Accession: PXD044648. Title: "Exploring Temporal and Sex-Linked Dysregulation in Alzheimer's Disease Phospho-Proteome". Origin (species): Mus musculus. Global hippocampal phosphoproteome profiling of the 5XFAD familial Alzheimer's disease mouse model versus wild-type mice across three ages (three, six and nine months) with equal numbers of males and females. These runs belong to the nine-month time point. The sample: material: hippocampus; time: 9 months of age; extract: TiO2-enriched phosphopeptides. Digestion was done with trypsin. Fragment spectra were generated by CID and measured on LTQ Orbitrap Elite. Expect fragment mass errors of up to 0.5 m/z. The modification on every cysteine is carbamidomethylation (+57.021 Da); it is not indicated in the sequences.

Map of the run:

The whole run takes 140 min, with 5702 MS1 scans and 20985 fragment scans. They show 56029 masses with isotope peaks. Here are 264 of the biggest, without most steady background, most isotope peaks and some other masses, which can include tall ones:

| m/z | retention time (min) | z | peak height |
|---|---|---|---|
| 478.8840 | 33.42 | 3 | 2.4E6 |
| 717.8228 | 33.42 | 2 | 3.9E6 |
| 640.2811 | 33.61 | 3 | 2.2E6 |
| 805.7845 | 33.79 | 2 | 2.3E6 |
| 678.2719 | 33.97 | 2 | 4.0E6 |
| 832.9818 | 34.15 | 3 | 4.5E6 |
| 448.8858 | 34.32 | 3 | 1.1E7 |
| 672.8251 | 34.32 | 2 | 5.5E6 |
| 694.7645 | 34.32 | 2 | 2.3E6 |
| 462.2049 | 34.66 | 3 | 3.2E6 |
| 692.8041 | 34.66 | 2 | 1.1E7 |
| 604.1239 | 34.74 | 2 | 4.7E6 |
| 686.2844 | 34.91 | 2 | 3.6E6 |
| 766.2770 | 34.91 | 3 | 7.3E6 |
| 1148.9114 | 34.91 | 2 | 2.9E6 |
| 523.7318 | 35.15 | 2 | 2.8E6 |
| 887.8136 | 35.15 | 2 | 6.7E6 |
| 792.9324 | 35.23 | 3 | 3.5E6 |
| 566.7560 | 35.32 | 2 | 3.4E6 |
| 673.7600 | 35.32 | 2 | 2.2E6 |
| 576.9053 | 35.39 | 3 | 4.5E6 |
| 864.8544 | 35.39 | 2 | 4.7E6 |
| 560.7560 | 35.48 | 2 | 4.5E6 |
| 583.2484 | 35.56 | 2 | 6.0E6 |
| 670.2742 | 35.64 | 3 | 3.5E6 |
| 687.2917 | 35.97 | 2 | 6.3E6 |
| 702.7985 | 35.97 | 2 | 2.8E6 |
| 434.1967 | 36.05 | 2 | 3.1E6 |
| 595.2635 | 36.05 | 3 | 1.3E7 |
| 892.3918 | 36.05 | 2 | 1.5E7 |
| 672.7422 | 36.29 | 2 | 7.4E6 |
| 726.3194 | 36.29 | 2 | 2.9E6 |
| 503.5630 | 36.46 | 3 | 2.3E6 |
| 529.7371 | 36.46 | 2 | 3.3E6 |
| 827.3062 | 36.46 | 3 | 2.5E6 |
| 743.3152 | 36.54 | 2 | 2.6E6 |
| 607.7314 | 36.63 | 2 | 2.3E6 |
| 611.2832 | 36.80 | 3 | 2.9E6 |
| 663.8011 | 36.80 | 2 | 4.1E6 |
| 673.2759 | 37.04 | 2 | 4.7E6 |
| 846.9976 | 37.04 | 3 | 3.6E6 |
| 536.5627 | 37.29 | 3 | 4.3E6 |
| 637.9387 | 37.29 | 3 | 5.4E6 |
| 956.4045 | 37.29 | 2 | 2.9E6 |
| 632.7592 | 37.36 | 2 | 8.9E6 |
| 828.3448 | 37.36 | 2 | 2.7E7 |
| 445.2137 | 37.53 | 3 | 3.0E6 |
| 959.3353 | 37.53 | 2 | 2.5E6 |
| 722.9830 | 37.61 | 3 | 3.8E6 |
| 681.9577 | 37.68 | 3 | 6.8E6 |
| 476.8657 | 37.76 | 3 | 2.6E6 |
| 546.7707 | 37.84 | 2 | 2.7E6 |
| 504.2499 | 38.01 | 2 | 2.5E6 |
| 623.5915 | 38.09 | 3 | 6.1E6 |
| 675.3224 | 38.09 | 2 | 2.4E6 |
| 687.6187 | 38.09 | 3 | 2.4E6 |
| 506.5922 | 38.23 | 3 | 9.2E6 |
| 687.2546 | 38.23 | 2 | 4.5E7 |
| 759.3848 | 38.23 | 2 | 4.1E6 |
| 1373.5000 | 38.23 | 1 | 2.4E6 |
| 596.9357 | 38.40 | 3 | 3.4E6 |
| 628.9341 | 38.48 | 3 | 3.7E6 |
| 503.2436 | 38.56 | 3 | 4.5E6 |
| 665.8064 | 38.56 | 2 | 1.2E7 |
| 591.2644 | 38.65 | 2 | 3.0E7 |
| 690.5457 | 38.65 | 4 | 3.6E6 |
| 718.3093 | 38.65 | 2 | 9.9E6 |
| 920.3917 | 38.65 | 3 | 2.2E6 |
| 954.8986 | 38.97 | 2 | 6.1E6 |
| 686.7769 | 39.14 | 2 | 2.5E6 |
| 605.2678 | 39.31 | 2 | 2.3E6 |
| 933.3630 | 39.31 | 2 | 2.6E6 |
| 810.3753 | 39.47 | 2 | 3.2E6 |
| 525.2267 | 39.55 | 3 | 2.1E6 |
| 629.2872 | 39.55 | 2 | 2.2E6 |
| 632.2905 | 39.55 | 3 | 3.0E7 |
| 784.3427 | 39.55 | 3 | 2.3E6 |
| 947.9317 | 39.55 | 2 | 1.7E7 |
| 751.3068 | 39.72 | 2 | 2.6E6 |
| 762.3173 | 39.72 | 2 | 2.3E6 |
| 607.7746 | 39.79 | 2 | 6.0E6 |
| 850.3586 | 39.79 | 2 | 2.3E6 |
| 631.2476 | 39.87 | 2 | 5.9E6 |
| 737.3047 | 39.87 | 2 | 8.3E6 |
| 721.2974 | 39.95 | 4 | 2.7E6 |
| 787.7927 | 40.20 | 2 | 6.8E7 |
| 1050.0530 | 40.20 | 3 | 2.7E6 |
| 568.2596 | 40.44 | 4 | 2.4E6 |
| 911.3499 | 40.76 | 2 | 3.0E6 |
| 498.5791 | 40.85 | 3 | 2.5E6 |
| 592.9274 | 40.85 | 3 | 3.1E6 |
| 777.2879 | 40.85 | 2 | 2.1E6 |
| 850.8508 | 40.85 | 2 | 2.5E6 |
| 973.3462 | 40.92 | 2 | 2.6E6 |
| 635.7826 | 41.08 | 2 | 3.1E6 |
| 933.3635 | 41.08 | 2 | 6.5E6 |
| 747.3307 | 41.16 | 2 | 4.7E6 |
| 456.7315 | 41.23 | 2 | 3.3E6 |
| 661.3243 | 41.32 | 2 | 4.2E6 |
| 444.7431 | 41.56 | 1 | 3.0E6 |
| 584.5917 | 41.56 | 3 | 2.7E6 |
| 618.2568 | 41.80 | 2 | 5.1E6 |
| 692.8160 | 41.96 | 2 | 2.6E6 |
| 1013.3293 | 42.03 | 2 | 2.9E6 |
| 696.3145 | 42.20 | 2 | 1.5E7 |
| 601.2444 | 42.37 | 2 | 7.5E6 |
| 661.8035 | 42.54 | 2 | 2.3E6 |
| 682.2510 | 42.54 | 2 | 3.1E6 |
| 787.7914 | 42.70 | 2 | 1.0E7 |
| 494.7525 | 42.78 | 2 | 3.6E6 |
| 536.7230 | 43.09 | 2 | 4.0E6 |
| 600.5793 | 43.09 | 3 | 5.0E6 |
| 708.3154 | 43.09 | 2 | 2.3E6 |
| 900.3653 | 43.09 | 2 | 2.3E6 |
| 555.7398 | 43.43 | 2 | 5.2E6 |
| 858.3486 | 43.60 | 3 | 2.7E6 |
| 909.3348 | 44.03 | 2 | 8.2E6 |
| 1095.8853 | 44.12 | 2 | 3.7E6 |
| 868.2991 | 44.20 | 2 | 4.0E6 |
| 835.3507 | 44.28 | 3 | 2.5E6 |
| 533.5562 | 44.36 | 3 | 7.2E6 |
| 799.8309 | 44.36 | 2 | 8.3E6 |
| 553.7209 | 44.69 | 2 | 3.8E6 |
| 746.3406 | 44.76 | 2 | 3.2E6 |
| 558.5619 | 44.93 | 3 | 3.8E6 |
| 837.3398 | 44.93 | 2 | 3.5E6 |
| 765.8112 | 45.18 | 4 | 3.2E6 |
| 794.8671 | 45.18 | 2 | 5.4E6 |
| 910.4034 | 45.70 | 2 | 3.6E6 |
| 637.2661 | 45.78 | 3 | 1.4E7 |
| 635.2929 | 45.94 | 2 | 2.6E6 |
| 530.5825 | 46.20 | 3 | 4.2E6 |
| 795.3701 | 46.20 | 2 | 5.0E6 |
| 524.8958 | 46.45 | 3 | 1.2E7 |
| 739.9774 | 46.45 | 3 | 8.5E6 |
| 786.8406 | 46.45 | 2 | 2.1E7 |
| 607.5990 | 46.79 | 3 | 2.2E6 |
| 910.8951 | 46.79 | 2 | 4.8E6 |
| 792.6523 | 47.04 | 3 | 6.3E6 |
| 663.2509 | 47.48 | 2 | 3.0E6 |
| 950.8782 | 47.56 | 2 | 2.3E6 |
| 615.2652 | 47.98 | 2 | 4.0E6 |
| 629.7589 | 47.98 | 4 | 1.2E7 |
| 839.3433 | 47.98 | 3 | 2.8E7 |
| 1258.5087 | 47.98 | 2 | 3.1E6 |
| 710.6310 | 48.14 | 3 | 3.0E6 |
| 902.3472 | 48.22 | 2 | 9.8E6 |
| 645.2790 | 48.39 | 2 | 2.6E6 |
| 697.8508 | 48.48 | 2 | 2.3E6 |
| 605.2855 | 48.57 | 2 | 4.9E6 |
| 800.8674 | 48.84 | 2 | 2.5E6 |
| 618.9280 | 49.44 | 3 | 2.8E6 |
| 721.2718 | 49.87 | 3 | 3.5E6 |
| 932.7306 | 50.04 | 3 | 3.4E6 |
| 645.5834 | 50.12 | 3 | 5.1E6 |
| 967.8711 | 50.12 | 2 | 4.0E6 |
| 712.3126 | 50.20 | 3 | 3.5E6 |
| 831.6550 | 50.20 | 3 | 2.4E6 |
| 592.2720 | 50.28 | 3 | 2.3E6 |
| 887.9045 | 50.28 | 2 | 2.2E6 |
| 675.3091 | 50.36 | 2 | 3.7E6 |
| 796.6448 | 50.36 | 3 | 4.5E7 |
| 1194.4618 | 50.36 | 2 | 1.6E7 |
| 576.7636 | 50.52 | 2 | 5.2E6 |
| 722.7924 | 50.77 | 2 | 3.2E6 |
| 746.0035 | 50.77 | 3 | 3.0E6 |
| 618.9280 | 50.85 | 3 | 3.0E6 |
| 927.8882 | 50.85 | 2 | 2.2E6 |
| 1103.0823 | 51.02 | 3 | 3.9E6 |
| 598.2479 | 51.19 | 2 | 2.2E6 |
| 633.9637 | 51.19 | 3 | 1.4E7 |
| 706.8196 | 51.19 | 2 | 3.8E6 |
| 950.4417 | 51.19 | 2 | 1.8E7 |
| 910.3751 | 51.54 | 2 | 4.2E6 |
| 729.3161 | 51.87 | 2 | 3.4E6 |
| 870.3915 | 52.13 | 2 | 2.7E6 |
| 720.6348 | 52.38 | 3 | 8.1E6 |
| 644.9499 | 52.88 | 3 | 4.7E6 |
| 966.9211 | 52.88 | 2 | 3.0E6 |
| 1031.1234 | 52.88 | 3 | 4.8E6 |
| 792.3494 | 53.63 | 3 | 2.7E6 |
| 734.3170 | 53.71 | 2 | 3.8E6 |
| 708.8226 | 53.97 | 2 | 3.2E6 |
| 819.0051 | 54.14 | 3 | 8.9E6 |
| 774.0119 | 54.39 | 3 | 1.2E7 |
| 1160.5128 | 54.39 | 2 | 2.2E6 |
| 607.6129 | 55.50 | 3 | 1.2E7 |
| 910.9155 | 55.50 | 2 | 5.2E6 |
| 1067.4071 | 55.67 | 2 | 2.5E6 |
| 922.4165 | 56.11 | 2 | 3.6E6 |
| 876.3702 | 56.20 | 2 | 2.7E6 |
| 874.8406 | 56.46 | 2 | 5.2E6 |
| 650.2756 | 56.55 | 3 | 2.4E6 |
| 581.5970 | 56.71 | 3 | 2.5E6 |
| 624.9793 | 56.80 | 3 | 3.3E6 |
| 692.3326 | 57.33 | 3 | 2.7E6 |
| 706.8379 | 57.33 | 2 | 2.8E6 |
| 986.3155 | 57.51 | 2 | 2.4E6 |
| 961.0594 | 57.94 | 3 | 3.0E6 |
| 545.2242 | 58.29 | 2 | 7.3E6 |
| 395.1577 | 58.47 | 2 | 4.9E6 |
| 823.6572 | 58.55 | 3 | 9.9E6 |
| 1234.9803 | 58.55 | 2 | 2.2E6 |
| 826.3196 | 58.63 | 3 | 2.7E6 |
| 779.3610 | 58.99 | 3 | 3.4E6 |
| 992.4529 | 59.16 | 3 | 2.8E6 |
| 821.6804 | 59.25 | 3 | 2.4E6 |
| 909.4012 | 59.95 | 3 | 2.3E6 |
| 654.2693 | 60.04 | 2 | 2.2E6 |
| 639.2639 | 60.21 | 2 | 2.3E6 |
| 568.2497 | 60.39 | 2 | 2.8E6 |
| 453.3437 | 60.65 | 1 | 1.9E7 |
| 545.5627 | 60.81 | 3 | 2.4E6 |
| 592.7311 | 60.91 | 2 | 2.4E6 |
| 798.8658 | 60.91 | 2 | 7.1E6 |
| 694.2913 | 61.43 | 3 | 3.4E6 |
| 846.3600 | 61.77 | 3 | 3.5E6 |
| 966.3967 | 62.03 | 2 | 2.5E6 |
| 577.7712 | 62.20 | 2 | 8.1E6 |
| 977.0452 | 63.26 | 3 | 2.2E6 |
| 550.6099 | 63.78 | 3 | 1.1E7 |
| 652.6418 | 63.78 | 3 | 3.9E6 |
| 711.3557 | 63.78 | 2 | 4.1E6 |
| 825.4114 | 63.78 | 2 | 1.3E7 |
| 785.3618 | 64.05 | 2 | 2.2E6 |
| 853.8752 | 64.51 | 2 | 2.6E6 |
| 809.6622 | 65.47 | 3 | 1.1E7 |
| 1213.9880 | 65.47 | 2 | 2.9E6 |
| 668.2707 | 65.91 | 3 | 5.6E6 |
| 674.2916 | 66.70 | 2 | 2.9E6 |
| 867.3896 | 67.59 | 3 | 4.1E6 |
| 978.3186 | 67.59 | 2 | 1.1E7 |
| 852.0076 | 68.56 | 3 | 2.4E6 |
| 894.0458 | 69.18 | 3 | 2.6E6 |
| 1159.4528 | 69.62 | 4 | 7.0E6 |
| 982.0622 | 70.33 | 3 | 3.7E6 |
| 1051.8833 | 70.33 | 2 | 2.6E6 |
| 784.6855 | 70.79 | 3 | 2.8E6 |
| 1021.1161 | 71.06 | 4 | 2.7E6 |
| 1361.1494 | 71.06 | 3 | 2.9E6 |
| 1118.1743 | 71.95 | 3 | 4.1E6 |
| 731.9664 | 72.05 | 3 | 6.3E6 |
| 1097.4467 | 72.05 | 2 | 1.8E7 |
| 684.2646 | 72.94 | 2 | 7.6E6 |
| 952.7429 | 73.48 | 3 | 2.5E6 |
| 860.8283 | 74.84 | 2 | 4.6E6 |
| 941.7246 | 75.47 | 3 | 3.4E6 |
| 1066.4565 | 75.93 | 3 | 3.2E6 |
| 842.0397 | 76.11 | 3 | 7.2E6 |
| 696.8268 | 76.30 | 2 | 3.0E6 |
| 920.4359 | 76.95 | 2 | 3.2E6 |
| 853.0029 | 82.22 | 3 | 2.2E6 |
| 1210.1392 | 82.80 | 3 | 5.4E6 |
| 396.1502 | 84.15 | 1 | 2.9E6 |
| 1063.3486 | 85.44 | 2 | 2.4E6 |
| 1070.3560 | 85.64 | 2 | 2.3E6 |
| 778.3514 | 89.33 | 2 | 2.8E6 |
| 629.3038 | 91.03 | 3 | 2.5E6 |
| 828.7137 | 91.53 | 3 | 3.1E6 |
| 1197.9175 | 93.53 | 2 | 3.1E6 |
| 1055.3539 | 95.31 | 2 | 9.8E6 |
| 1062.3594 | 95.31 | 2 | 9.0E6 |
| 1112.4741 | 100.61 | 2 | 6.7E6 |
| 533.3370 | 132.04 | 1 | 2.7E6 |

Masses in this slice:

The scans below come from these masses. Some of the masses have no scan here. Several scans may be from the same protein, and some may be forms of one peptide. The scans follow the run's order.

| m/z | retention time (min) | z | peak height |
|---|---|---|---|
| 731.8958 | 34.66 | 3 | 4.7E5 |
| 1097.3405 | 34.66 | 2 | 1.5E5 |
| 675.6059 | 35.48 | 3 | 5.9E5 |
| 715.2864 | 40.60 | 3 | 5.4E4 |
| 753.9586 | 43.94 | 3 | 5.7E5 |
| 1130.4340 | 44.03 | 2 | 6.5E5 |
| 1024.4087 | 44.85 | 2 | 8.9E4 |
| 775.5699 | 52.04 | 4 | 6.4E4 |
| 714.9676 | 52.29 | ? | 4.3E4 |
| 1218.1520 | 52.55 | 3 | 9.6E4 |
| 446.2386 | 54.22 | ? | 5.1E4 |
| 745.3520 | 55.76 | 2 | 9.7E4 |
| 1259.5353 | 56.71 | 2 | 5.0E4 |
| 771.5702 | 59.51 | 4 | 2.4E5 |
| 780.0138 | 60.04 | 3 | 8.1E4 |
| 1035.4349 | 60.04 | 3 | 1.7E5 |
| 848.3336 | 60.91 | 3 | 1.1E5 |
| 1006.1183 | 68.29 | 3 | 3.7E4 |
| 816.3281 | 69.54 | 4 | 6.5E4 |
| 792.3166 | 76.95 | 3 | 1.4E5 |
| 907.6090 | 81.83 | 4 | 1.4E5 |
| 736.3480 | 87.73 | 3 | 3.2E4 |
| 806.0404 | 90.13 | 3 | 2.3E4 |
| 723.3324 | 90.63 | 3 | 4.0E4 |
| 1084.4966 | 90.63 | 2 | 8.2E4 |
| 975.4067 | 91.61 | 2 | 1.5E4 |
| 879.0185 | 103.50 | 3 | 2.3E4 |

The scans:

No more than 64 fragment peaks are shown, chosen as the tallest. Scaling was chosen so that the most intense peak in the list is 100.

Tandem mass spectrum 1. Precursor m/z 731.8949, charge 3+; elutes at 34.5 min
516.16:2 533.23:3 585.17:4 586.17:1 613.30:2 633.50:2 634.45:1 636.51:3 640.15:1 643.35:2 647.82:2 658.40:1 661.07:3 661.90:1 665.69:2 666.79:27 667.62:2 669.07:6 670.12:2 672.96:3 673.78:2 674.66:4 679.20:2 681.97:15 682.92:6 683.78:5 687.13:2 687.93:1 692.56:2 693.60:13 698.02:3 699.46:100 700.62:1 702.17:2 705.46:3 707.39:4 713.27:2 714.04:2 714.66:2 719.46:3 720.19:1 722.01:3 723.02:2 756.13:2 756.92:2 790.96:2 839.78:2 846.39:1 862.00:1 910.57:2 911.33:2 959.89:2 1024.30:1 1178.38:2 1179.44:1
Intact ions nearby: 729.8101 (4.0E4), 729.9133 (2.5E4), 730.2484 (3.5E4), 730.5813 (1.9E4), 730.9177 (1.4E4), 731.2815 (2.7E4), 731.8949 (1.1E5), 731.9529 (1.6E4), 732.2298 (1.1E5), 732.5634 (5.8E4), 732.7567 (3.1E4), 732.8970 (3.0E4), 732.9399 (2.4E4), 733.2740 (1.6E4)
What it could be:
1) DREDS[Phospho]PERCS[Phospho]DS[Phospho]DEEK (98%)
Matched peaks:
precursor-H3PO4^3	699.46
y15^3	693.60
y11-H3PO4^2	707.39
b5-H3PO4	585.17
b11-H3PO4^2	705.46
b8^2	533.23
b5-H3PO4 isotope	586.17

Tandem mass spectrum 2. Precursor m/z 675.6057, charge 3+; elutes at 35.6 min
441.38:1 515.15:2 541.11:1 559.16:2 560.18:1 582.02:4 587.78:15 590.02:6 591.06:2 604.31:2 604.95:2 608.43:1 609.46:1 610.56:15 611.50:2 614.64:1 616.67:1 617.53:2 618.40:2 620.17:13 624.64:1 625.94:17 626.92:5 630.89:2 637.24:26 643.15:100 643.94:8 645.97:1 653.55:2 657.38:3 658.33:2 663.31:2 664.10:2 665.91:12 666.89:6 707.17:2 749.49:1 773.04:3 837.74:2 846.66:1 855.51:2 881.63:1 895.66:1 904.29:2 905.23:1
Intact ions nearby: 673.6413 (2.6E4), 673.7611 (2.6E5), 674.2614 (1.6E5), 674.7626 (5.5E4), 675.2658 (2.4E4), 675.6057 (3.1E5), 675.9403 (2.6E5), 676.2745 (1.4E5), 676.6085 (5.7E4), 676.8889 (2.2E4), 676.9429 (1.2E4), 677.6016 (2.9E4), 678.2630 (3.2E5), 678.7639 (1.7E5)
What it could be:
1) S[Phospho]PSEAKS[Phospho]PAEAKS[Phospho]PAEAK (85%)
2) SPS[Phospho]EAKS[Phospho]PAEAKS[Phospho]PAEAK (10%)
3) S[Phospho]PS[Phospho]EAKSPAEAKS[Phospho]PAEAK (5%)
Matched peaks for the leading candidate:
precursor-H3PO4^3	643.15
y16^3	587.78
y17^3	620.17
y11^2	590.02
y14^2	773.04
b16^2	904.29
b16-H3PO4^2	855.51

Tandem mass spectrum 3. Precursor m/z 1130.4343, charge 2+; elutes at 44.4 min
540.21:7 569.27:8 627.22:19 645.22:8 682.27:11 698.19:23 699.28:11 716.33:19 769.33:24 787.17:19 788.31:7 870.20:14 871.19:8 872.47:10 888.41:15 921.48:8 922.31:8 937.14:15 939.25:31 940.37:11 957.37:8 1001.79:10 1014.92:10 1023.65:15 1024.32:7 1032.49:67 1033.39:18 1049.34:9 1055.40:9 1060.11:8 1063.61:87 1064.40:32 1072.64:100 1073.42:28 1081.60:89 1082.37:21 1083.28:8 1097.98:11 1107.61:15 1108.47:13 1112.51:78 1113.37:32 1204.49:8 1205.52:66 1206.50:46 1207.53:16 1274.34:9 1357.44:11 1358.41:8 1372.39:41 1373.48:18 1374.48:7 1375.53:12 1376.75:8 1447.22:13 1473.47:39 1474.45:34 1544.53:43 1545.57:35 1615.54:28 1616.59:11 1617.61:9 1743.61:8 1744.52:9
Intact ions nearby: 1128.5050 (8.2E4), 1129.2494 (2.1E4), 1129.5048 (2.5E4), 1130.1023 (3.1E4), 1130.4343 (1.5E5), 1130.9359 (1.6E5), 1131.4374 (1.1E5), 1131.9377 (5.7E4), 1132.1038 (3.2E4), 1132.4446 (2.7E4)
What it could be:
1) EEEEGAAATS[Phospho]PPAEEAAS[Phospho]PEK (99%)
Matched peaks:
precursor-H3PO4^2	1081.60
y11	1205.52
y11 isotope	1206.50
y14	1544.53
y12	1372.39
y13	1473.47
y14 isotope	1545.57
y13 isotope	1474.45
y15	1615.54
b8-H2O	769.33
b7-H2O	698.19
b8	787.17
b7	716.33
b6-H2O	627.22
y12 isotope	1373.48
y18^2	937.14
b9	888.41
b9-H2O	870.20
y13-H3PO4	1375.53
b7-H2O isotope	699.28
y6	682.27
y15 isotope	1616.59
y19^2	1001.79
y17^2	872.47
b10	1055.40
y12-H3PO4	1274.34
y17 isotope	1744.52
b6	645.22
b9-H2O isotope	871.19
y8-H2O	922.31
y17	1743.61
b10-H3PO4	957.37
y4	540.21
b8 isotope	788.31

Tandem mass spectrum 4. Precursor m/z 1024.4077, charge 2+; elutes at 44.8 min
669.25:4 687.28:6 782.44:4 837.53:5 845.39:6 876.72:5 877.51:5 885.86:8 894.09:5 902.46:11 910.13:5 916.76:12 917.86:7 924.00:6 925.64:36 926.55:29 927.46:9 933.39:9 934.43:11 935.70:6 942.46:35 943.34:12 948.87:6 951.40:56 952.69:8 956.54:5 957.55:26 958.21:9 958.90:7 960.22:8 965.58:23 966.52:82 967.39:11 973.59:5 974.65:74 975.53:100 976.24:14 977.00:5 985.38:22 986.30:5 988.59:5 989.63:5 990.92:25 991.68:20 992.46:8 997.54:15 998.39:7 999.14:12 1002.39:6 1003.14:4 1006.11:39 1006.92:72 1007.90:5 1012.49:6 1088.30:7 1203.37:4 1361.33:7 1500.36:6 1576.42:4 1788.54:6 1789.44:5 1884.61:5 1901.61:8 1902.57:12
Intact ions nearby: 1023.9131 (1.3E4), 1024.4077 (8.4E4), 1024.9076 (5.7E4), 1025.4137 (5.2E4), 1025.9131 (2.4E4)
What it could be:
1) ALASETNGT[Phospho]DSN[Deamidated]GSNSSNIQ (20%)
2) ALASETNGT[Phospho]DSNGSN[Deamidated]SSNIQ (5%)
Matched peaks for the leading candidate:
precursor-H3PO4^2	975.53
b9	925.64
b10-H3PO4	942.46
b10-H3PO4 isotope	943.34
b19	1901.61
y13	1361.33
a10	1012.49
b18	1788.54
b7	687.28
b15	1500.36
b19-NH3	1884.61
b18 isotope	1789.44
b7-H2O	669.25

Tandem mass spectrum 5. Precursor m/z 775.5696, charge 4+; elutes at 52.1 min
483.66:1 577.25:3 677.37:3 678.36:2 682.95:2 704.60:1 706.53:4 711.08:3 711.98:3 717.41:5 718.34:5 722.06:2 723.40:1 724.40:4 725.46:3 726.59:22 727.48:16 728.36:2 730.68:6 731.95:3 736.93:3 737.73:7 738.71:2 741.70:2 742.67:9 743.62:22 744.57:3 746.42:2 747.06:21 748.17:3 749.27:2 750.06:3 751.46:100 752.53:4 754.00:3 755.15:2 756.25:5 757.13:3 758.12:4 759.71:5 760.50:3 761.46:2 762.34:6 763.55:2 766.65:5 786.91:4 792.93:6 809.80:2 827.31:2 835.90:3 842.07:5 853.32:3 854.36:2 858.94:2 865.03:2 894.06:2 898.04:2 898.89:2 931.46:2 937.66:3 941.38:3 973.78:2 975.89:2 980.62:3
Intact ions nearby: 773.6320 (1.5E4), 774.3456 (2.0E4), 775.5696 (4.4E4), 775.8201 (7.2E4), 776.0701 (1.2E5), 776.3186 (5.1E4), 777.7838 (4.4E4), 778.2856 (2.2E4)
What it could be:
1) T[Phospho]PEGRAS[Phospho]PALGSGHHDGSGDSLEM[Oxidation]SSLDR (30%)
2) TPEGRAS[Phospho]PALGSGHHDGSGDS[Phospho]LEM[Oxidation]SSLDR (10%)
3) T[Phospho]PEGRASPALGSGHHDGSGDS[Phospho]LEM[Oxidation]SSLDR (10%)
4) T[Phospho]PEGRASPALGSGHHDGS[Phospho]GDSLEM[Oxidation]SSLDR (10%)
Matched peaks for the leading candidate:
precursor-H3PO4^4	751.46
y14^2	742.67
y6	724.40
y7	853.32
y5	577.25
y7 isotope	854.36

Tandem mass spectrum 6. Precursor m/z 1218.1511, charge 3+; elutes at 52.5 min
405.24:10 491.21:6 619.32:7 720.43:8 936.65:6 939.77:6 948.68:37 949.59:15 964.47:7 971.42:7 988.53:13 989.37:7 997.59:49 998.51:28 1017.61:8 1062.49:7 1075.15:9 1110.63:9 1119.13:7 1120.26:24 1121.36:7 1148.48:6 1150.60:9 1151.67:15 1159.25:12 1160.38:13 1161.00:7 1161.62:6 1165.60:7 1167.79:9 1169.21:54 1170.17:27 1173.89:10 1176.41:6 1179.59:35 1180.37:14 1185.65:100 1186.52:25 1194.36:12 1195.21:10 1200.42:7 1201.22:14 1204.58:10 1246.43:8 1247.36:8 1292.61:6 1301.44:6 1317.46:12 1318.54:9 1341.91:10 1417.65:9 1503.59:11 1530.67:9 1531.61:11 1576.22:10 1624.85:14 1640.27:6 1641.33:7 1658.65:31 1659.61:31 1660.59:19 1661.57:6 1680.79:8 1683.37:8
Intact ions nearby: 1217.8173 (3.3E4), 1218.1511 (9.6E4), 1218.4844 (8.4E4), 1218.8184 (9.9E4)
What it could be:
1) TVSTQHSTESQDNDQPDYDSVAS[Phospho]DEDTDVETR isolated at M+1 (90%)
Matched peaks:
precursor-H3PO4^3	1185.65
y17^2	997.59
y16^2 or y17-H3PO4^2	948.68
b15 isotope	1659.61
b15	1658.65
y17-H2O^2	988.53
b21-H2O^2	1159.25
y11	1317.46
b14 isotope	1531.61
y13	1503.59
y3	405.24
b14	1530.67
b21^2 or y20-NH3^2	1167.79
b26-H3PO4^2	1417.65
b19^2	1075.15
y6	720.43
y10	1246.43
b18^2	1017.61
y8	964.47
y5	619.32
b9	971.42
y9-NH3	1062.49
b12	1301.44
y10-H3PO4	1148.48
y20^2	1176.41

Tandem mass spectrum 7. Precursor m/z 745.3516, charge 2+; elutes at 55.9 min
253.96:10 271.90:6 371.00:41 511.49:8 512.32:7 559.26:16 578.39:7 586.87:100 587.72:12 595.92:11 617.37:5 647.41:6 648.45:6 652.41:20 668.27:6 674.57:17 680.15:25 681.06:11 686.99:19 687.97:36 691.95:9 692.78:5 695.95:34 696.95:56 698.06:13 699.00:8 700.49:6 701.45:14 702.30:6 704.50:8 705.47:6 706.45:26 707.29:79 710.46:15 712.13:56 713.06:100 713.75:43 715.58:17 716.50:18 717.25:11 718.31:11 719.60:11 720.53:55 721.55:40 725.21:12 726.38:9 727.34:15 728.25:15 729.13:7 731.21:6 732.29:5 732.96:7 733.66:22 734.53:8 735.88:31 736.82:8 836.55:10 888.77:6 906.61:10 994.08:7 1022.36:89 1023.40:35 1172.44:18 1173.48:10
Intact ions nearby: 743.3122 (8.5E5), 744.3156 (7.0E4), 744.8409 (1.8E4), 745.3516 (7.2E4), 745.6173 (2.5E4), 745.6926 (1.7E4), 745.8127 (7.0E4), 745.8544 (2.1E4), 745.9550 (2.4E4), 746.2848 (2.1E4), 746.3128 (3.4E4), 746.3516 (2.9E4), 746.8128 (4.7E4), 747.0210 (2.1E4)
What it could be:
1) DAMPSDANLNSINK (90%)
Matched peaks:
y11^2	586.87
b7 or y6	687.97
precursor-H2O^2	735.88
y12^2	652.41
y11	1172.44
y11 isotope	1173.48

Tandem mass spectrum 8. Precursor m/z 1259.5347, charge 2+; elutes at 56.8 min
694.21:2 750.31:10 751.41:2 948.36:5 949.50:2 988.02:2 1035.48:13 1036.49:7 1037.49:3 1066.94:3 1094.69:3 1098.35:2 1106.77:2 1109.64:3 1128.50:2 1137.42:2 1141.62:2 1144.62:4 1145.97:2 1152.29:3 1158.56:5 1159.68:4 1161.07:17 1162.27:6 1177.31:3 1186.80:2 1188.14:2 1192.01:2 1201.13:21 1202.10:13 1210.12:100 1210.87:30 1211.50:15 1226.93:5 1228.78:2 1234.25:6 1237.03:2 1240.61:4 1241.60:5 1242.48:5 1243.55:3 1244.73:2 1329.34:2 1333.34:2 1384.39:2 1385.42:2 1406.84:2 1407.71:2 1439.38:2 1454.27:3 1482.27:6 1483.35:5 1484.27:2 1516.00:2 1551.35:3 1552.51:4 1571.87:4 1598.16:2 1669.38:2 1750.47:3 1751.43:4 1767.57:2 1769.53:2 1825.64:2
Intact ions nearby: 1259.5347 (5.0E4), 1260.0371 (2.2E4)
What it could be:
1) SNSQCDS[Phospho]HDEEISPTPPNPVVK isolated at M+1 (50%)
2) SNS[Phospho]QCDSHDEEISPTPPNPVVK isolated at M+1 (35%)
Matched peaks for the leading candidate:
precursor-H3PO4^2	1210.12
y10	1035.48
y7	750.31
y10 isotope	1036.49
b12	1482.27
b12 isotope	1483.35
y9	948.36
y20^2	1158.56
b13-NH3	1552.51
b15-NH3 isotope	1751.43
b15-NH3	1750.47
b13-H2O	1551.35
b12-H3PO4	1384.39
y9 isotope	949.50
y7 isotope	751.41
y16	1825.64
b12-H3PO4 isotope	1385.42
b15-H3PO4	1669.38
b15	1767.57

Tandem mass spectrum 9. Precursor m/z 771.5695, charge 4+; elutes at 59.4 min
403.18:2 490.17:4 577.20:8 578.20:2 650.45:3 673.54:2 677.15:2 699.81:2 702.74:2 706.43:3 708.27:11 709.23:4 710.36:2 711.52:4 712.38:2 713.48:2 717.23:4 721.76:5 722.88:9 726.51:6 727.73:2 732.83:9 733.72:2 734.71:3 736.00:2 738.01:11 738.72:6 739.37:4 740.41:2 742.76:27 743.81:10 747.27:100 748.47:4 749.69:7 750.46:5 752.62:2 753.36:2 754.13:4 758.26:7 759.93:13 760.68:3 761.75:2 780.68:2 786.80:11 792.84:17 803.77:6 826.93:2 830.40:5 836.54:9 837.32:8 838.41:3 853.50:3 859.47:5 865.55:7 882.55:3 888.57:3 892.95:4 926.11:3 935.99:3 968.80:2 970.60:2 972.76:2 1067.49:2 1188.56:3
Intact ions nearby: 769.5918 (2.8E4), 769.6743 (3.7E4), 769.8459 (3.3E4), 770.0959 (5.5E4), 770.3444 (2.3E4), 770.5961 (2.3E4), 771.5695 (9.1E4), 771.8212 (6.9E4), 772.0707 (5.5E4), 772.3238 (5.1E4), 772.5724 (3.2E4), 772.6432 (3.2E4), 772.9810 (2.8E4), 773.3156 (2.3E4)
What it could be:
1) T[Phospho]PEGRAS[Phospho]PALGSGHHDGSGDSLEMSSLDR (30%)
2) TPEGRAS[Phospho]PALGSGHHDGS[Phospho]GDSLEMSSLDR (15%)
3) TPEGRAS[Phospho]PALGSGHHDGSGDS[Phospho]LEMSSLDR (15%)
4) T[Phospho]PEGRASPALGSGHHDGS[Phospho]GDSLEMSSLDR (10%)
Matched peaks for the leading candidate:
precursor-H3PO4^4	747.27
b23^3	792.84
y6	708.27
b24^3	836.54
y5	577.20
y4	490.17
y6 isotope	709.23
b23^2	1188.56
y14^2	734.71
y5 isotope	578.20
y3	403.18

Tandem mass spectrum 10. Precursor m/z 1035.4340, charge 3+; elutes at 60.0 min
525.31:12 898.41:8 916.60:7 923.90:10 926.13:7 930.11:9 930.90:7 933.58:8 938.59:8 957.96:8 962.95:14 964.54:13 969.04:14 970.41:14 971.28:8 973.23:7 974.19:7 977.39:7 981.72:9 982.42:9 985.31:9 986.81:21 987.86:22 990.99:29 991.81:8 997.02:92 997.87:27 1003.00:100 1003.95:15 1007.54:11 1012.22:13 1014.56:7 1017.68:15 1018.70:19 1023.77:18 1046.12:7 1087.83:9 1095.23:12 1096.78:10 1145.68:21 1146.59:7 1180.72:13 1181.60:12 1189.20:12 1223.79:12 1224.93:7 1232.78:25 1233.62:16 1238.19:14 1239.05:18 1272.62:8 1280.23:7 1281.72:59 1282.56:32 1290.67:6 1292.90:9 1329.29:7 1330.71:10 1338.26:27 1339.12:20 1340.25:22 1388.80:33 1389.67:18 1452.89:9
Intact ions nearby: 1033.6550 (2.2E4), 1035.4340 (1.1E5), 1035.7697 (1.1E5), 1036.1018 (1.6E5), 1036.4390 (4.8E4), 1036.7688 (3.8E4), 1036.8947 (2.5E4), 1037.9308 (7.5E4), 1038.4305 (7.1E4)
What it could be:
1) AEGATLSNATGAVESTSQAGDRGS[Phospho]VS[Phospho]SYDR (10%)
2) AEGATLSNATGAVESTSQAGDRGS[Phospho]VSS[Phospho]YDR (10%)
3) AEGATLSNATGAVESTSQAGDRGSVS[Phospho]S[Phospho]YDR (10%)
4) AEGATLSNATGAVES[Phospho]TSQAGDRGSVS[Phospho]SYDR (5%)
Matched peaks for the leading candidate:
precursor-H3PO4^3	1003.00
y24^2	1281.72
y26^2	1388.80
y25^2	1338.26
y24-H3PO4^2	1232.78
y21^2	1145.68
y19-H3PO4^2	1017.68
y28^3	969.04
y23^2	1238.19
y8-H2O or y29^3	1012.22
y23-H3PO4^2	1189.20
y20^2	1095.23
b6-H2O	525.31
y28^2	1452.89
b14	1272.62
b10-H2O	898.41
y26^3	926.13
y20-H3PO4^2	1046.12
y25-H2O^2	1329.29
y7	973.23

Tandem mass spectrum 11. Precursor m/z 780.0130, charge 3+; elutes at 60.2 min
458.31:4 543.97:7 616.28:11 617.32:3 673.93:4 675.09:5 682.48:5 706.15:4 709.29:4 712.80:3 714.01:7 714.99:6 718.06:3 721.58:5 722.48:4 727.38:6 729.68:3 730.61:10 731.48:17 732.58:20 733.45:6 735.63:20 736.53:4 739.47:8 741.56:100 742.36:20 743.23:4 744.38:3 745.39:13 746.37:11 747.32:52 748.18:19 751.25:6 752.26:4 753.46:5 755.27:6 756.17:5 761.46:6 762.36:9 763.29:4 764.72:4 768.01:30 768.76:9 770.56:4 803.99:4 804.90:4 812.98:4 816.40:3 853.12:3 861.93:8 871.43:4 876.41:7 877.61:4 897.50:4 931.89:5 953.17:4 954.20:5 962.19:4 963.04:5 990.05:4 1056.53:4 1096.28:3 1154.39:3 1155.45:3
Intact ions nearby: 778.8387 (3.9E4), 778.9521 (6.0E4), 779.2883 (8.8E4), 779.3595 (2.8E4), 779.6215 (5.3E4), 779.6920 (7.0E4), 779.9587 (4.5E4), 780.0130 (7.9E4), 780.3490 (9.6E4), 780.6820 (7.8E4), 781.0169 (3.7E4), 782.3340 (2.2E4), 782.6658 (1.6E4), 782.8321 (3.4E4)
What it could be:
1) LNDSDHQSSTS[Phospho]PLMEGTPTIK (55%)
2) LNDSDHQSS[Phospho]TSPLMEGTPTIK (20%)
3) LNDSDHQS[Phospho]STSPLMEGTPTIK (10%)
4) LNDSDHQSST[Phospho]SPLMEGTPTIK (10%)
Matched peaks for the leading candidate:
precursor-H3PO4^3	747.32
y7	745.39
y6	616.28
y8	876.41
y7-H2O	727.38
b15-H3PO4^2	812.98
y4	458.31
y8 isotope	877.61
b11-H3PO4	1154.39
y6 isotope	617.32

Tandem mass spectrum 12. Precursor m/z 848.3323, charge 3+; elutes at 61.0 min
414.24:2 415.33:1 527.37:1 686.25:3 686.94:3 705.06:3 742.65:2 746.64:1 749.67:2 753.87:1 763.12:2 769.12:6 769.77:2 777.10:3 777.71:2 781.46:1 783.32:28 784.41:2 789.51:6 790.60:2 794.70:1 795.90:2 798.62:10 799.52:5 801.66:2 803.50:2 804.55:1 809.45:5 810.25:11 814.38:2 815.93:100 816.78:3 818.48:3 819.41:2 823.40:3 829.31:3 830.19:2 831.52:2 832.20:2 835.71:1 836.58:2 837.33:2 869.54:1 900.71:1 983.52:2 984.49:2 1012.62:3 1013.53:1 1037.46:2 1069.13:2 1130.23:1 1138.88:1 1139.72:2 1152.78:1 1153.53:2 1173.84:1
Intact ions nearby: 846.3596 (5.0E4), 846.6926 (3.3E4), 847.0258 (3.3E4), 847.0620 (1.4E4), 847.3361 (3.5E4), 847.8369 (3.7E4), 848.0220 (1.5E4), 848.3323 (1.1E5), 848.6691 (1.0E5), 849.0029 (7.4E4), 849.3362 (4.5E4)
What it could be:
1) AS[Phospho]PALGS[Phospho]GHHDGSGDSLEMSSLDR (60%)
2) AS[Phospho]PALGSGHHDGS[Phospho]GDSLEMSSLDR (25%)
Matched peaks for the leading candidate:
precursor-H3PO4^3	815.93
b8-H2O	783.32
y22^3	769.12
y19^2	1012.62
b15-H3PO4^2	705.06
y15^2	803.50
b8-H2O isotope	784.41

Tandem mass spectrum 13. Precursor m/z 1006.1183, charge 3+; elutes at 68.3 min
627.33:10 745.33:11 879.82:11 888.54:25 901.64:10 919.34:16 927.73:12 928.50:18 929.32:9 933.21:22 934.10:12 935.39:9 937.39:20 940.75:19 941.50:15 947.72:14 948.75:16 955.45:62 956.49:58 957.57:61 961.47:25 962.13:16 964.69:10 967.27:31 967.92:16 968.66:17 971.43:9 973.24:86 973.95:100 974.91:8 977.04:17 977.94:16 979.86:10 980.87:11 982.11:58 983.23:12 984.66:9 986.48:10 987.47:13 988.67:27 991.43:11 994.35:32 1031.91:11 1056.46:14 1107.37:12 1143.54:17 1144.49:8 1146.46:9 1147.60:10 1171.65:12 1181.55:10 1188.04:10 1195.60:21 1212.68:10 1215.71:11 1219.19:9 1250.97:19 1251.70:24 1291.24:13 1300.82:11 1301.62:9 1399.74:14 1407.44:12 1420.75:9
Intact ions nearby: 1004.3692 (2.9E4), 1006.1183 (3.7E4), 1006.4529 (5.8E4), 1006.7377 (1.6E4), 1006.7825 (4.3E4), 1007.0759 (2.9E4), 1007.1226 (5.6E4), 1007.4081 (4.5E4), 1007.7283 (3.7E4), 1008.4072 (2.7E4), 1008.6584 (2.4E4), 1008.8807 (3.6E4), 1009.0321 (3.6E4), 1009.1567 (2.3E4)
What it could be:
1) M[Oxidation]APTPIPTRS[Phospho]PSDSS[Phospho]TASTPIAEQIER (15%)
2) M[Oxidation]APTPIPTRS[Phospho]PSDS[Phospho]STASTPIAEQIER (10%)
3) M[Oxidation]APTPIPTRS[Phospho]PS[Phospho]DSSTASTPIAEQIER (10%)
4) M[Oxidation]APTPIPTRSPSDS[Phospho]S[Phospho]TASTPIAEQIER (10%)
Matched peaks for the leading candidate:
precursor-H3PO4^3	973.95
y8	955.45
y26^3	957.57
b17-H3PO4^2	888.54
b24-H3PO4^2 or y23-H3PO4^2	1251.70
y21^2	1195.60
y10	1143.54
y25^2	1399.74
y9	1056.46
y23^2 or b24^2	1300.82
y6	745.33
b18^2	980.87
b6	627.33
y10 isotope	1144.49

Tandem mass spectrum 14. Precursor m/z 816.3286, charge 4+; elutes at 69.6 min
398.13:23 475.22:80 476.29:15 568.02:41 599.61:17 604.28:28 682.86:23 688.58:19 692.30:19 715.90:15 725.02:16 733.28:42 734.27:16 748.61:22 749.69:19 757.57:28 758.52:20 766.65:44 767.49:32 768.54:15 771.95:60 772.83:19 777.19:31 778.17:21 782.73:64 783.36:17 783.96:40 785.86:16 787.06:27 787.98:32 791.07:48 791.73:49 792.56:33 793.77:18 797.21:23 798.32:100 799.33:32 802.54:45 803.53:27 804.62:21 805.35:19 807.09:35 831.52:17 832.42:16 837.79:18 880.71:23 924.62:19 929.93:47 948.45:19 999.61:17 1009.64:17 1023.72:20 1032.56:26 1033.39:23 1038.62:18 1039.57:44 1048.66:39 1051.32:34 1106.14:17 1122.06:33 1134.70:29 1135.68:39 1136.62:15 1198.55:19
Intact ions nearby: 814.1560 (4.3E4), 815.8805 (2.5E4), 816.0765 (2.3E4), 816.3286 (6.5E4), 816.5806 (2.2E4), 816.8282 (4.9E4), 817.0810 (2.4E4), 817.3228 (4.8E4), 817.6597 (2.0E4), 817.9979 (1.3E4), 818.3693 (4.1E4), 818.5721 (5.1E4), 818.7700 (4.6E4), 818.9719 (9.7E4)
What it could be:
1) EGTQQASEGYFS[Phospho]QSQEEEFAQSEEPCAK isolated at M+1 (55%)
2) EGTQQASEGYFSQS[Phospho]QEEEFAQSEEPCAK isolated at M+1 (30%)
Matched peaks for the leading candidate:
y4	475.22
precursor-H3PO4^4	791.73
b14^2	791.07
b18-H2O^2	1039.57
y6	733.28
b18^2	1048.66
b10	1051.32
b19^2	1122.06
y5	604.28
y17^2	1032.56
b4-H2O	398.13
y8	948.45
b11	1198.55
b18-H3PO4^2	999.61
b8	831.52
y18^2	1106.14
y6 isotope	734.27
y4 isotope	476.29

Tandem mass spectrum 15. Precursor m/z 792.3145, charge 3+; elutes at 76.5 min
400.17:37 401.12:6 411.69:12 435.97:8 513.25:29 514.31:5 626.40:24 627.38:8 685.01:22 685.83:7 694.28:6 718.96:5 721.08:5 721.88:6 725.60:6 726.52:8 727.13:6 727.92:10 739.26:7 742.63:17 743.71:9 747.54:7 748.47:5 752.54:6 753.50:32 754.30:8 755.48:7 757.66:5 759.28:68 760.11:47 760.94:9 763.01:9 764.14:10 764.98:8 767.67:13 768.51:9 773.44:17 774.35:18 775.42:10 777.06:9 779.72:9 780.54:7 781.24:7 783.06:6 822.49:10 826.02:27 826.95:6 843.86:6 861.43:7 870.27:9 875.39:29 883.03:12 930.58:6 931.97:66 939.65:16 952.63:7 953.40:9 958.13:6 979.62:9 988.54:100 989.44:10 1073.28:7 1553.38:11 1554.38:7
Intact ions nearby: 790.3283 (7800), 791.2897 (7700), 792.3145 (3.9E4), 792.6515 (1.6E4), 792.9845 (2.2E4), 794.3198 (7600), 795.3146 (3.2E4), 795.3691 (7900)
What it could be:
1) DS[Phospho]ALQDT[Phospho]DDSDDDPVLIPGAR (45%)
2) DS[Phospho]ALQDTDDS[Phospho]DDDPVLIPGAR (25%)
3) DSALQDT[Phospho]DDS[Phospho]DDDPVLIPGAR (20%)
Matched peaks for the leading candidate:
b17^2	988.54
precursor-H3PO4^3	759.28
b16^2	931.97
y4	400.17
b15^2	875.39
y5	513.25
b14^2 or b15-H3PO4^2	826.02
y6	626.40
y14^2	742.63
b17-H3PO4^2	939.65
y8^2	411.69
b16-H3PO4^2	883.03
b13	1553.38
y8	822.49
b13^2 or b14-H3PO4^2	777.06
b17-H2O^2	979.62
y6 isotope	627.38
b13 isotope	1554.38
y4 isotope	401.12
y5 isotope	514.31

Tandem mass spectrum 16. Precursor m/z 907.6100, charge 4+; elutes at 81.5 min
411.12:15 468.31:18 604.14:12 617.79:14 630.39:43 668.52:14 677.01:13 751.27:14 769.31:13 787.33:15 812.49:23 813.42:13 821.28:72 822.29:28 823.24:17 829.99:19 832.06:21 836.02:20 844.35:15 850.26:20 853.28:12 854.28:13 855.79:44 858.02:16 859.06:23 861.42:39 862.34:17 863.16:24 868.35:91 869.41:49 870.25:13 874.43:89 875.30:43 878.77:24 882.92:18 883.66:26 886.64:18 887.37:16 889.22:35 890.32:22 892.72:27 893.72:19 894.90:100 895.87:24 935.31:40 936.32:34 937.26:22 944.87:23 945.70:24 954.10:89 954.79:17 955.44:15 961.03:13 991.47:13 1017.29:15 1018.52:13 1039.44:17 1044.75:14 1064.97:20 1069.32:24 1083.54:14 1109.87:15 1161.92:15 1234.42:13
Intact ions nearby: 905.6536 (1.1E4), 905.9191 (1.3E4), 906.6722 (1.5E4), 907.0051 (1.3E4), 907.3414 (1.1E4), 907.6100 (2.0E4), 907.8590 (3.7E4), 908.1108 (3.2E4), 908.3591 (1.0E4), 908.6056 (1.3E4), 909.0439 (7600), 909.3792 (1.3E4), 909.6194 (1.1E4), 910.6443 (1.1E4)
What it could be:
1) GQTYATEWS[Phospho]DDESGNPFGGNEANGGANPFEDDAK (30%)
2) GQTYATEWSDDES[Phospho]GNPFGGNEANGGANPFEDDAK (15%)
3) GQT[Phospho]YATEWSDDESGNPFGGNEANGGANPFEDDAK (5%)
Matched peaks for the leading candidate:
y19^2	954.10
y7	821.28
y8	935.31
y7 isotope	822.29
y17^2	832.06
y8^2	468.31
y21^2	1039.44
b21^2	1161.92
b7	751.27
y12	1234.42
b19-H3PO4^2	991.47

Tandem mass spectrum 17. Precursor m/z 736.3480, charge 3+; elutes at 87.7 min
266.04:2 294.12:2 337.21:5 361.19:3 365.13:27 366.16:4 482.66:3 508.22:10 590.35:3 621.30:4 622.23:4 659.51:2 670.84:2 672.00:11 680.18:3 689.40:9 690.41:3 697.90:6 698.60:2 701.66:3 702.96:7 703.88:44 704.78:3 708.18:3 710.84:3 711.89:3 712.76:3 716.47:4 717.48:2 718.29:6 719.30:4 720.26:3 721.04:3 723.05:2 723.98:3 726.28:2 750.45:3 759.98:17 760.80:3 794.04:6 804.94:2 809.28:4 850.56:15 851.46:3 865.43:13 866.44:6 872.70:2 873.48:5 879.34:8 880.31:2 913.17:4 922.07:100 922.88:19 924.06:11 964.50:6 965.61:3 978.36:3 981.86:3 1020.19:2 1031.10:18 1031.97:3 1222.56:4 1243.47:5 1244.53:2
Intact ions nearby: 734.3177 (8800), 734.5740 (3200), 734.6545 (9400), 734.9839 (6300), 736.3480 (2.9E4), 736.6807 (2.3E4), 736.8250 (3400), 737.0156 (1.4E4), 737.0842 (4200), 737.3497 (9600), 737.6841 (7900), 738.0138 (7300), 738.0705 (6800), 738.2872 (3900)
What it could be:
1) APPVPGAVSGGS[Phospho]GEVDELFDVK (80%)
2) APPVPGAVS[Phospho]GGSGEVDELFDVK (15%)
Matched peaks for the leading candidate:
y18^2	922.07
precursor-H3PO4^3	703.88
b4	365.13
b21^2	1031.10
y14^2	759.98
b18^2	850.56
y7	865.43
b15^2	672.00
y4	508.22
b8	689.40
y7 isotope	866.44
y8	964.50
a4	337.21
b14	1243.47
y5	621.30
y15^2	809.28
b4 isotope	366.16
b8 isotope	690.41
y8^2	482.66
b7	590.35
y8 isotope	965.61
y3	361.19
y14-H3PO4^2	710.84
y6	750.45
b3	266.04

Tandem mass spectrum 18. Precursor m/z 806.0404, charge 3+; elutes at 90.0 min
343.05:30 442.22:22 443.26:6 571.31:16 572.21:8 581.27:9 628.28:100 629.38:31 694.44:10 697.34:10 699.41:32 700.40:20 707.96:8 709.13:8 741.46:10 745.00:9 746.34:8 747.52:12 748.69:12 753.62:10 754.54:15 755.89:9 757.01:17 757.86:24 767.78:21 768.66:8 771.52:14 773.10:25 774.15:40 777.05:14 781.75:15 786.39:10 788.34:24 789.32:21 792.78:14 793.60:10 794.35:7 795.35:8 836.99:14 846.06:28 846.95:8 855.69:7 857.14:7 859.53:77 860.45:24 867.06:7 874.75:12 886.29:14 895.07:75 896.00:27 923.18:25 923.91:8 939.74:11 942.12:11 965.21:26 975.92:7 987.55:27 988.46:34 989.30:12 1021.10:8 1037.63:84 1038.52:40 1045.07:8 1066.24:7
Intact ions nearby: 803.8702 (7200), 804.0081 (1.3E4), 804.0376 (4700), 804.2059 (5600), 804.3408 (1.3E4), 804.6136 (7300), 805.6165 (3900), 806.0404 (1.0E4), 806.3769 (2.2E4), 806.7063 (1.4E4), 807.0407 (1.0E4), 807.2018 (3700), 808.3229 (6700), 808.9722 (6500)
What it could be:
1) T[Phospho]ALPTS[Phospho]GSSTGELELLAGEVPAR (15%)
2) TALPT[Phospho]S[Phospho]GSSTGELELLAGEVPAR (15%)
3) TALPTS[Phospho]GS[Phospho]STGELELLAGEVPAR (10%)
4) T[Phospho]ALPT[Phospho]SGSSTGELELLAGEVPAR (10%)
Matched peaks for the leading candidate:
y6	628.28
b20^2	1037.63
b16^2	859.53
b17^2	895.07
y7	699.41
y6 isotope	629.38
y3	343.05
b17-H3PO4^2	846.06
b7	788.34
y4	442.22
y5	571.31
y15^2	771.52
b14-H3PO4^2	697.34
y8-NH3	795.35
y5 isotope	572.21
b14^2	746.34
y4 isotope	443.26

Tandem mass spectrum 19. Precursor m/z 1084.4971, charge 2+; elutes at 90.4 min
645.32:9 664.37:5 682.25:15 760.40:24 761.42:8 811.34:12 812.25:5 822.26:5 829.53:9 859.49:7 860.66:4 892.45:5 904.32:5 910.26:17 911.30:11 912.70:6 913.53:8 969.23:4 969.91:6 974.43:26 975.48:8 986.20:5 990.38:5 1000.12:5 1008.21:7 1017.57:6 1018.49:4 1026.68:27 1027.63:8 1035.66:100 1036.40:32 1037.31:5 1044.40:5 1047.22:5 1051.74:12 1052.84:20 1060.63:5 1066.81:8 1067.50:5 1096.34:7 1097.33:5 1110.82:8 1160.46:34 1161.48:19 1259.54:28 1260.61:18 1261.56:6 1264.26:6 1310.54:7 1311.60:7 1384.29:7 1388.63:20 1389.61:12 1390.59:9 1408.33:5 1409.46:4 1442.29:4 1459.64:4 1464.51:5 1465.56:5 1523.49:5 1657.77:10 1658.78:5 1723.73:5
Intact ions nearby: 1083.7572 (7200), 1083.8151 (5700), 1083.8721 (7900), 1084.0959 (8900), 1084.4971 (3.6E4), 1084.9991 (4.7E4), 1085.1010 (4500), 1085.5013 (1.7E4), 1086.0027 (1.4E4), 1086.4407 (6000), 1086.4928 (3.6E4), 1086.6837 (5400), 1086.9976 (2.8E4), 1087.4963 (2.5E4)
What it could be:
1) DDLS[Phospho]PTAEVWDVDQGLISK (99%)
Matched peaks:
precursor-H3PO4^2	1035.66
y10	1160.46
y11	1259.54
y9	974.43
y7	760.40
y12	1388.63
y10 isotope	1161.48
y11 isotope	1260.61
b9-H3PO4	910.26
b7-H3PO4	682.25
y12 isotope	1389.61
b8-H3PO4	811.34
b9-H3PO4 isotope	911.30
y15	1657.77
y15^2	829.53
y6	645.32
y9 isotope	975.48
y7 isotope	761.42
b10-H3PO4	1096.34
y8	859.49
b12-H3PO4 isotope	1311.60
b9	1008.21
b12-H3PO4	1310.54
b13	1523.49
b10-H3PO4 isotope	1097.33
y15 isotope	1658.78
b9-H2O	990.38
b16-H3PO4	1723.73
b8-H3PO4 isotope	812.25
y13	1459.64
y8 isotope	860.66

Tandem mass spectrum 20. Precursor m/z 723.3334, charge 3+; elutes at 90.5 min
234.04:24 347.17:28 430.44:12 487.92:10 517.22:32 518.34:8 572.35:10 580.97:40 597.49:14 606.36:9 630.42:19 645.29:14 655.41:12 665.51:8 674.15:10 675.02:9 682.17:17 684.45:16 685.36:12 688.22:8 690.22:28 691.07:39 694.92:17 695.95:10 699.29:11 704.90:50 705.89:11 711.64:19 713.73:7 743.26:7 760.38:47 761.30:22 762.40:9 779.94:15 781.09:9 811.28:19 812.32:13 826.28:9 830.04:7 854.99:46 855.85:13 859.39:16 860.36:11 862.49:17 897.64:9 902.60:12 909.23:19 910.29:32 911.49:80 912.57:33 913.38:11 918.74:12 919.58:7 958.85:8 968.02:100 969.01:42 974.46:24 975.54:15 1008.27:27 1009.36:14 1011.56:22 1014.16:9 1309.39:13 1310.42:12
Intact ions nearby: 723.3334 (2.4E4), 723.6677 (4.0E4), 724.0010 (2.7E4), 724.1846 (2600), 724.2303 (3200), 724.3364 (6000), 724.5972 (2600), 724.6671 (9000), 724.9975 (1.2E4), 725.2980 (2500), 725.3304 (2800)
Same neutral mass as scan 19, at another charge and at about the same time. Recurring here: that scan's b9, y6, y7, y8 and y9.
What it could be:
1) DDLS[Phospho]PTAEVWDVDQGLISK (95%)
Matched peaks:
b17^2	968.02
b16^2	911.49
b12^2	704.90
y7	760.38
b15^2	854.99
y10^2	580.97
precursor-H3PO4^3	691.07
b9-H3PO4	910.29
y5	517.22
y3	347.17
b9	1008.27
y2	234.04
y9	974.46
b18^2	1011.56
y7 isotope	761.30
b8-H3PO4	811.28
b8	909.23
y11^2	630.42
b16-H3PO4^2	862.49
y12^2	694.92
b7-H3PO4	682.17
y8	859.39
y9 isotope	975.54
b9 isotope	1009.36
y6	645.29
b11	1309.39
b11^2	655.41
b11 isotope	1310.42
y8 isotope	860.36
y9^2	487.92
b14^2	826.28
b11-H3PO4^2	606.36
b17-H2O^2	958.85
y5 isotope	518.34
b13-H3PO4^2	713.73
y7-NH3	743.26

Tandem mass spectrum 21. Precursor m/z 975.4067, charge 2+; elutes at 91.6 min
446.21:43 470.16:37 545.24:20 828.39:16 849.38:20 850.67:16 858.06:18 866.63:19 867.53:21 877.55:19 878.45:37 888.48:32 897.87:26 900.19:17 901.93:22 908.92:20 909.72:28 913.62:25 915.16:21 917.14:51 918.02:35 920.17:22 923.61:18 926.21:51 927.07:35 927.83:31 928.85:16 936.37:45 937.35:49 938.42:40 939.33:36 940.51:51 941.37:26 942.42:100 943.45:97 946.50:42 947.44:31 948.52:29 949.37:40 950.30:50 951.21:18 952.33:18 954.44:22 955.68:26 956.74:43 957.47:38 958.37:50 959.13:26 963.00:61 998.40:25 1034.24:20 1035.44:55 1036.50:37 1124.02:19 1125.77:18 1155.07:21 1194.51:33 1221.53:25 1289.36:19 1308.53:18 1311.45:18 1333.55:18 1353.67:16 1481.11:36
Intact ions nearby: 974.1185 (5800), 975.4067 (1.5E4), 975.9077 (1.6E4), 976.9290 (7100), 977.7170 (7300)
What it could be:
1) ESS[Phospho]EESGEFDDLVSALR (55%)
2) ES[Phospho]SEESGEFDDLVSALR (25%)
3) ESSEES[Phospho]GEFDDLVSALR (10%)
Matched peaks for the leading candidate:
y9	1035.44
precursor-H3PO4^2	926.21
y4	446.21
y9 isotope	1036.50
b11-H3PO4	1194.51
y8	888.48
y11	1221.53
y15^2	867.53
b8	915.16
y5	545.24
y12	1308.53

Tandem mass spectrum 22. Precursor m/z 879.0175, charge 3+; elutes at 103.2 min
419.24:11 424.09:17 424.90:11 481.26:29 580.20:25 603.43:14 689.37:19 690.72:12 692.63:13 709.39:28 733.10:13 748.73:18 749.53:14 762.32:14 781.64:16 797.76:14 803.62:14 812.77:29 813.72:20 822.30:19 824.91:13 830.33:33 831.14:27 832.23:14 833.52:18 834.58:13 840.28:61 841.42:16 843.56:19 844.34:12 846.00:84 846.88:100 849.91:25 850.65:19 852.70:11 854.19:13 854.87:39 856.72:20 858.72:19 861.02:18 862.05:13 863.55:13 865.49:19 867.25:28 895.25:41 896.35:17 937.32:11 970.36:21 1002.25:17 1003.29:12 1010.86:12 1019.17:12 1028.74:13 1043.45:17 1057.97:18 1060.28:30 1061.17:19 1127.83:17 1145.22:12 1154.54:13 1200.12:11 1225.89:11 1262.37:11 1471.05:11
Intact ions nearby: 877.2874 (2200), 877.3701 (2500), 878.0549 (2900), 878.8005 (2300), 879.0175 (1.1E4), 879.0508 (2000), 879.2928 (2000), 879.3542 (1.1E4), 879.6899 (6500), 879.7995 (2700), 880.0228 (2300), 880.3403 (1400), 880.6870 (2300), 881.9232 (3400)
What it could be:
1) [Acetyl]-S[Phospho]GSYDEASEEITDSFWEVGNYK (35%)
2) [Acetyl]-SGS[Phospho]YDEASEEITDSFWEVGNYK (35%)
3) [Acetyl]-SGSYDEAS[Phospho]EEITDSFWEVGNYK (5%)
Matched peaks for the leading candidate:
precursor-H3PO4^3	846.00
y7	895.25
y18^2	1060.28
y4	481.26
y6	709.39
y5	580.20
y14^2	858.72
y7 isotope	896.35
y3	424.09
b17^2 or b18-H3PO4^2	1028.74
b20-H2O^2	1154.54
b4-H3PO4	419.24

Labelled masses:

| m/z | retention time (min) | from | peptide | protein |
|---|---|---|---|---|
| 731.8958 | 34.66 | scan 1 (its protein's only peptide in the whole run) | DREDS[Phospho]PERCS[Phospho]DS[Phospho]DEEK | Clint1 (rests on one peptide) |
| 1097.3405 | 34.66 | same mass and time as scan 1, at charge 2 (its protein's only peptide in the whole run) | DREDS[Phospho]PERCS[Phospho]DS[Phospho]DEEK | Clint1 (rests on one peptide) |
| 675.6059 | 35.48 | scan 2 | S[Phospho]PSEAKS[Phospho]PAEAKS[Phospho]PAEAK (site uncertain) | Nefh |
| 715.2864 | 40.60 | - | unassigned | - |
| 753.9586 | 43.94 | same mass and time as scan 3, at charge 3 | EEEEGAAATS[Phospho]PPAEEAAS[Phospho]PEK | Nefh |
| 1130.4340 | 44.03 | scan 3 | EEEEGAAATS[Phospho]PPAEEAAS[Phospho]PEK | Nefh |
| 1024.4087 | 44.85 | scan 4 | ALASETNGT[Phospho]DSN[Deamidated]GSNSSNIQ (only a guess) | Ppp3ca, if the peptide is right |
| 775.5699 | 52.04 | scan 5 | T[Phospho]PEGRAS[Phospho]PALGSGHHDGSGDSLEM[Oxidation]SSLDR (only a guess) | Tomm70, if the peptide is right |
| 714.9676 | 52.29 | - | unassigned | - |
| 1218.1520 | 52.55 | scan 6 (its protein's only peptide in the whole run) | TVSTQHSTESQDNDQPDYDSVAS[Phospho]DEDTDVETR isolated at M+1 | Git2 (rests on one peptide) |
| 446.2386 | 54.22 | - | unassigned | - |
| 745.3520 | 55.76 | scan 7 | DAMPSDANLNSINK | Ppp3ca |
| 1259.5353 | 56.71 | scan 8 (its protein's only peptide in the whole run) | SNSQCDS[Phospho]HDEEISPTPPNPVVK isolated at M+1 (only a guess) | Prkar1b, if the peptide is right (rests on one peptide) |
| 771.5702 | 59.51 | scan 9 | T[Phospho]PEGRAS[Phospho]PALGSGHHDGSGDSLEMSSLDR (only a guess) | Tomm70, if the peptide is right |
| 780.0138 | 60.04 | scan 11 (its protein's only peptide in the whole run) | LNDSDHQSSTS[Phospho]PLMEGTPTIK (site uncertain) | Vps39 (rests on one peptide) |
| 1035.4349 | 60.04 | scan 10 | AEGATLSNATGAVESTSQAGDRGS[Phospho]VS[Phospho]SYDR (only a guess) | Pacsin1, if the peptide is right |
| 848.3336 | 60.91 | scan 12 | AS[Phospho]PALGS[Phospho]GHHDGSGDSLEMSSLDR (uncertain) | Tomm70, if the peptide is right |
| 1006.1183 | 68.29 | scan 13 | M[Oxidation]APTPIPTRS[Phospho]PSDSS[Phospho]TASTPIAEQIER (only a guess) | Dbn1, if the peptide is right |
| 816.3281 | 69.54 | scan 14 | EGTQQASEGYFS[Phospho]QSQEEEFAQSEEPCAK isolated at M+1 (site uncertain) | a variant or close relative of Dbn1 |
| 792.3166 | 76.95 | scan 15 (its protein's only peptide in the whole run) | DS[Phospho]ALQDT[Phospho]DDSDDDPVLIPGAR (site uncertain) | Dcaf6 (rests on one peptide) |
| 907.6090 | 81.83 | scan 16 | GQTYATEWS[Phospho]DDESGNPFGGNEANGGANPFEDDAK (only a guess) | Pacsin1, if the peptide is right |
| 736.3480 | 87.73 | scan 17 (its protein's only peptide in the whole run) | APPVPGAVSGGS[Phospho]GEVDELFDVK (site uncertain) | Cope (rests on one peptide) |
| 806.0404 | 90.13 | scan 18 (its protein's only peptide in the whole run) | T[Phospho]ALPTS[Phospho]GSSTGELELLAGEVPAR (only a guess) | Epn1, if the peptide is right (rests on one peptide) |
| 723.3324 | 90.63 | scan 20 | DDLS[Phospho]PTAEVWDVDQGLISK | Strn3 |
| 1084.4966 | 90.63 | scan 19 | DDLS[Phospho]PTAEVWDVDQGLISK | Strn3 |
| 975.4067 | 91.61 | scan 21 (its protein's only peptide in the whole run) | ESS[Phospho]EESGEFDDLVSALR (site uncertain) | Daam1 (rests on one peptide) |
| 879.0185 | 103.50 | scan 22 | [Acetyl]-S[Phospho]GSYDEASEEITDSFWEVGNYK (only a guess) | Pacsin1, if the peptide is right |

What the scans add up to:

- Scans 2 and 3: 2 peptides of Neurofilament heavy polypeptide (Nefh, P19246). These scans cover residues 491-511 and 595-612 of its 1090 residues.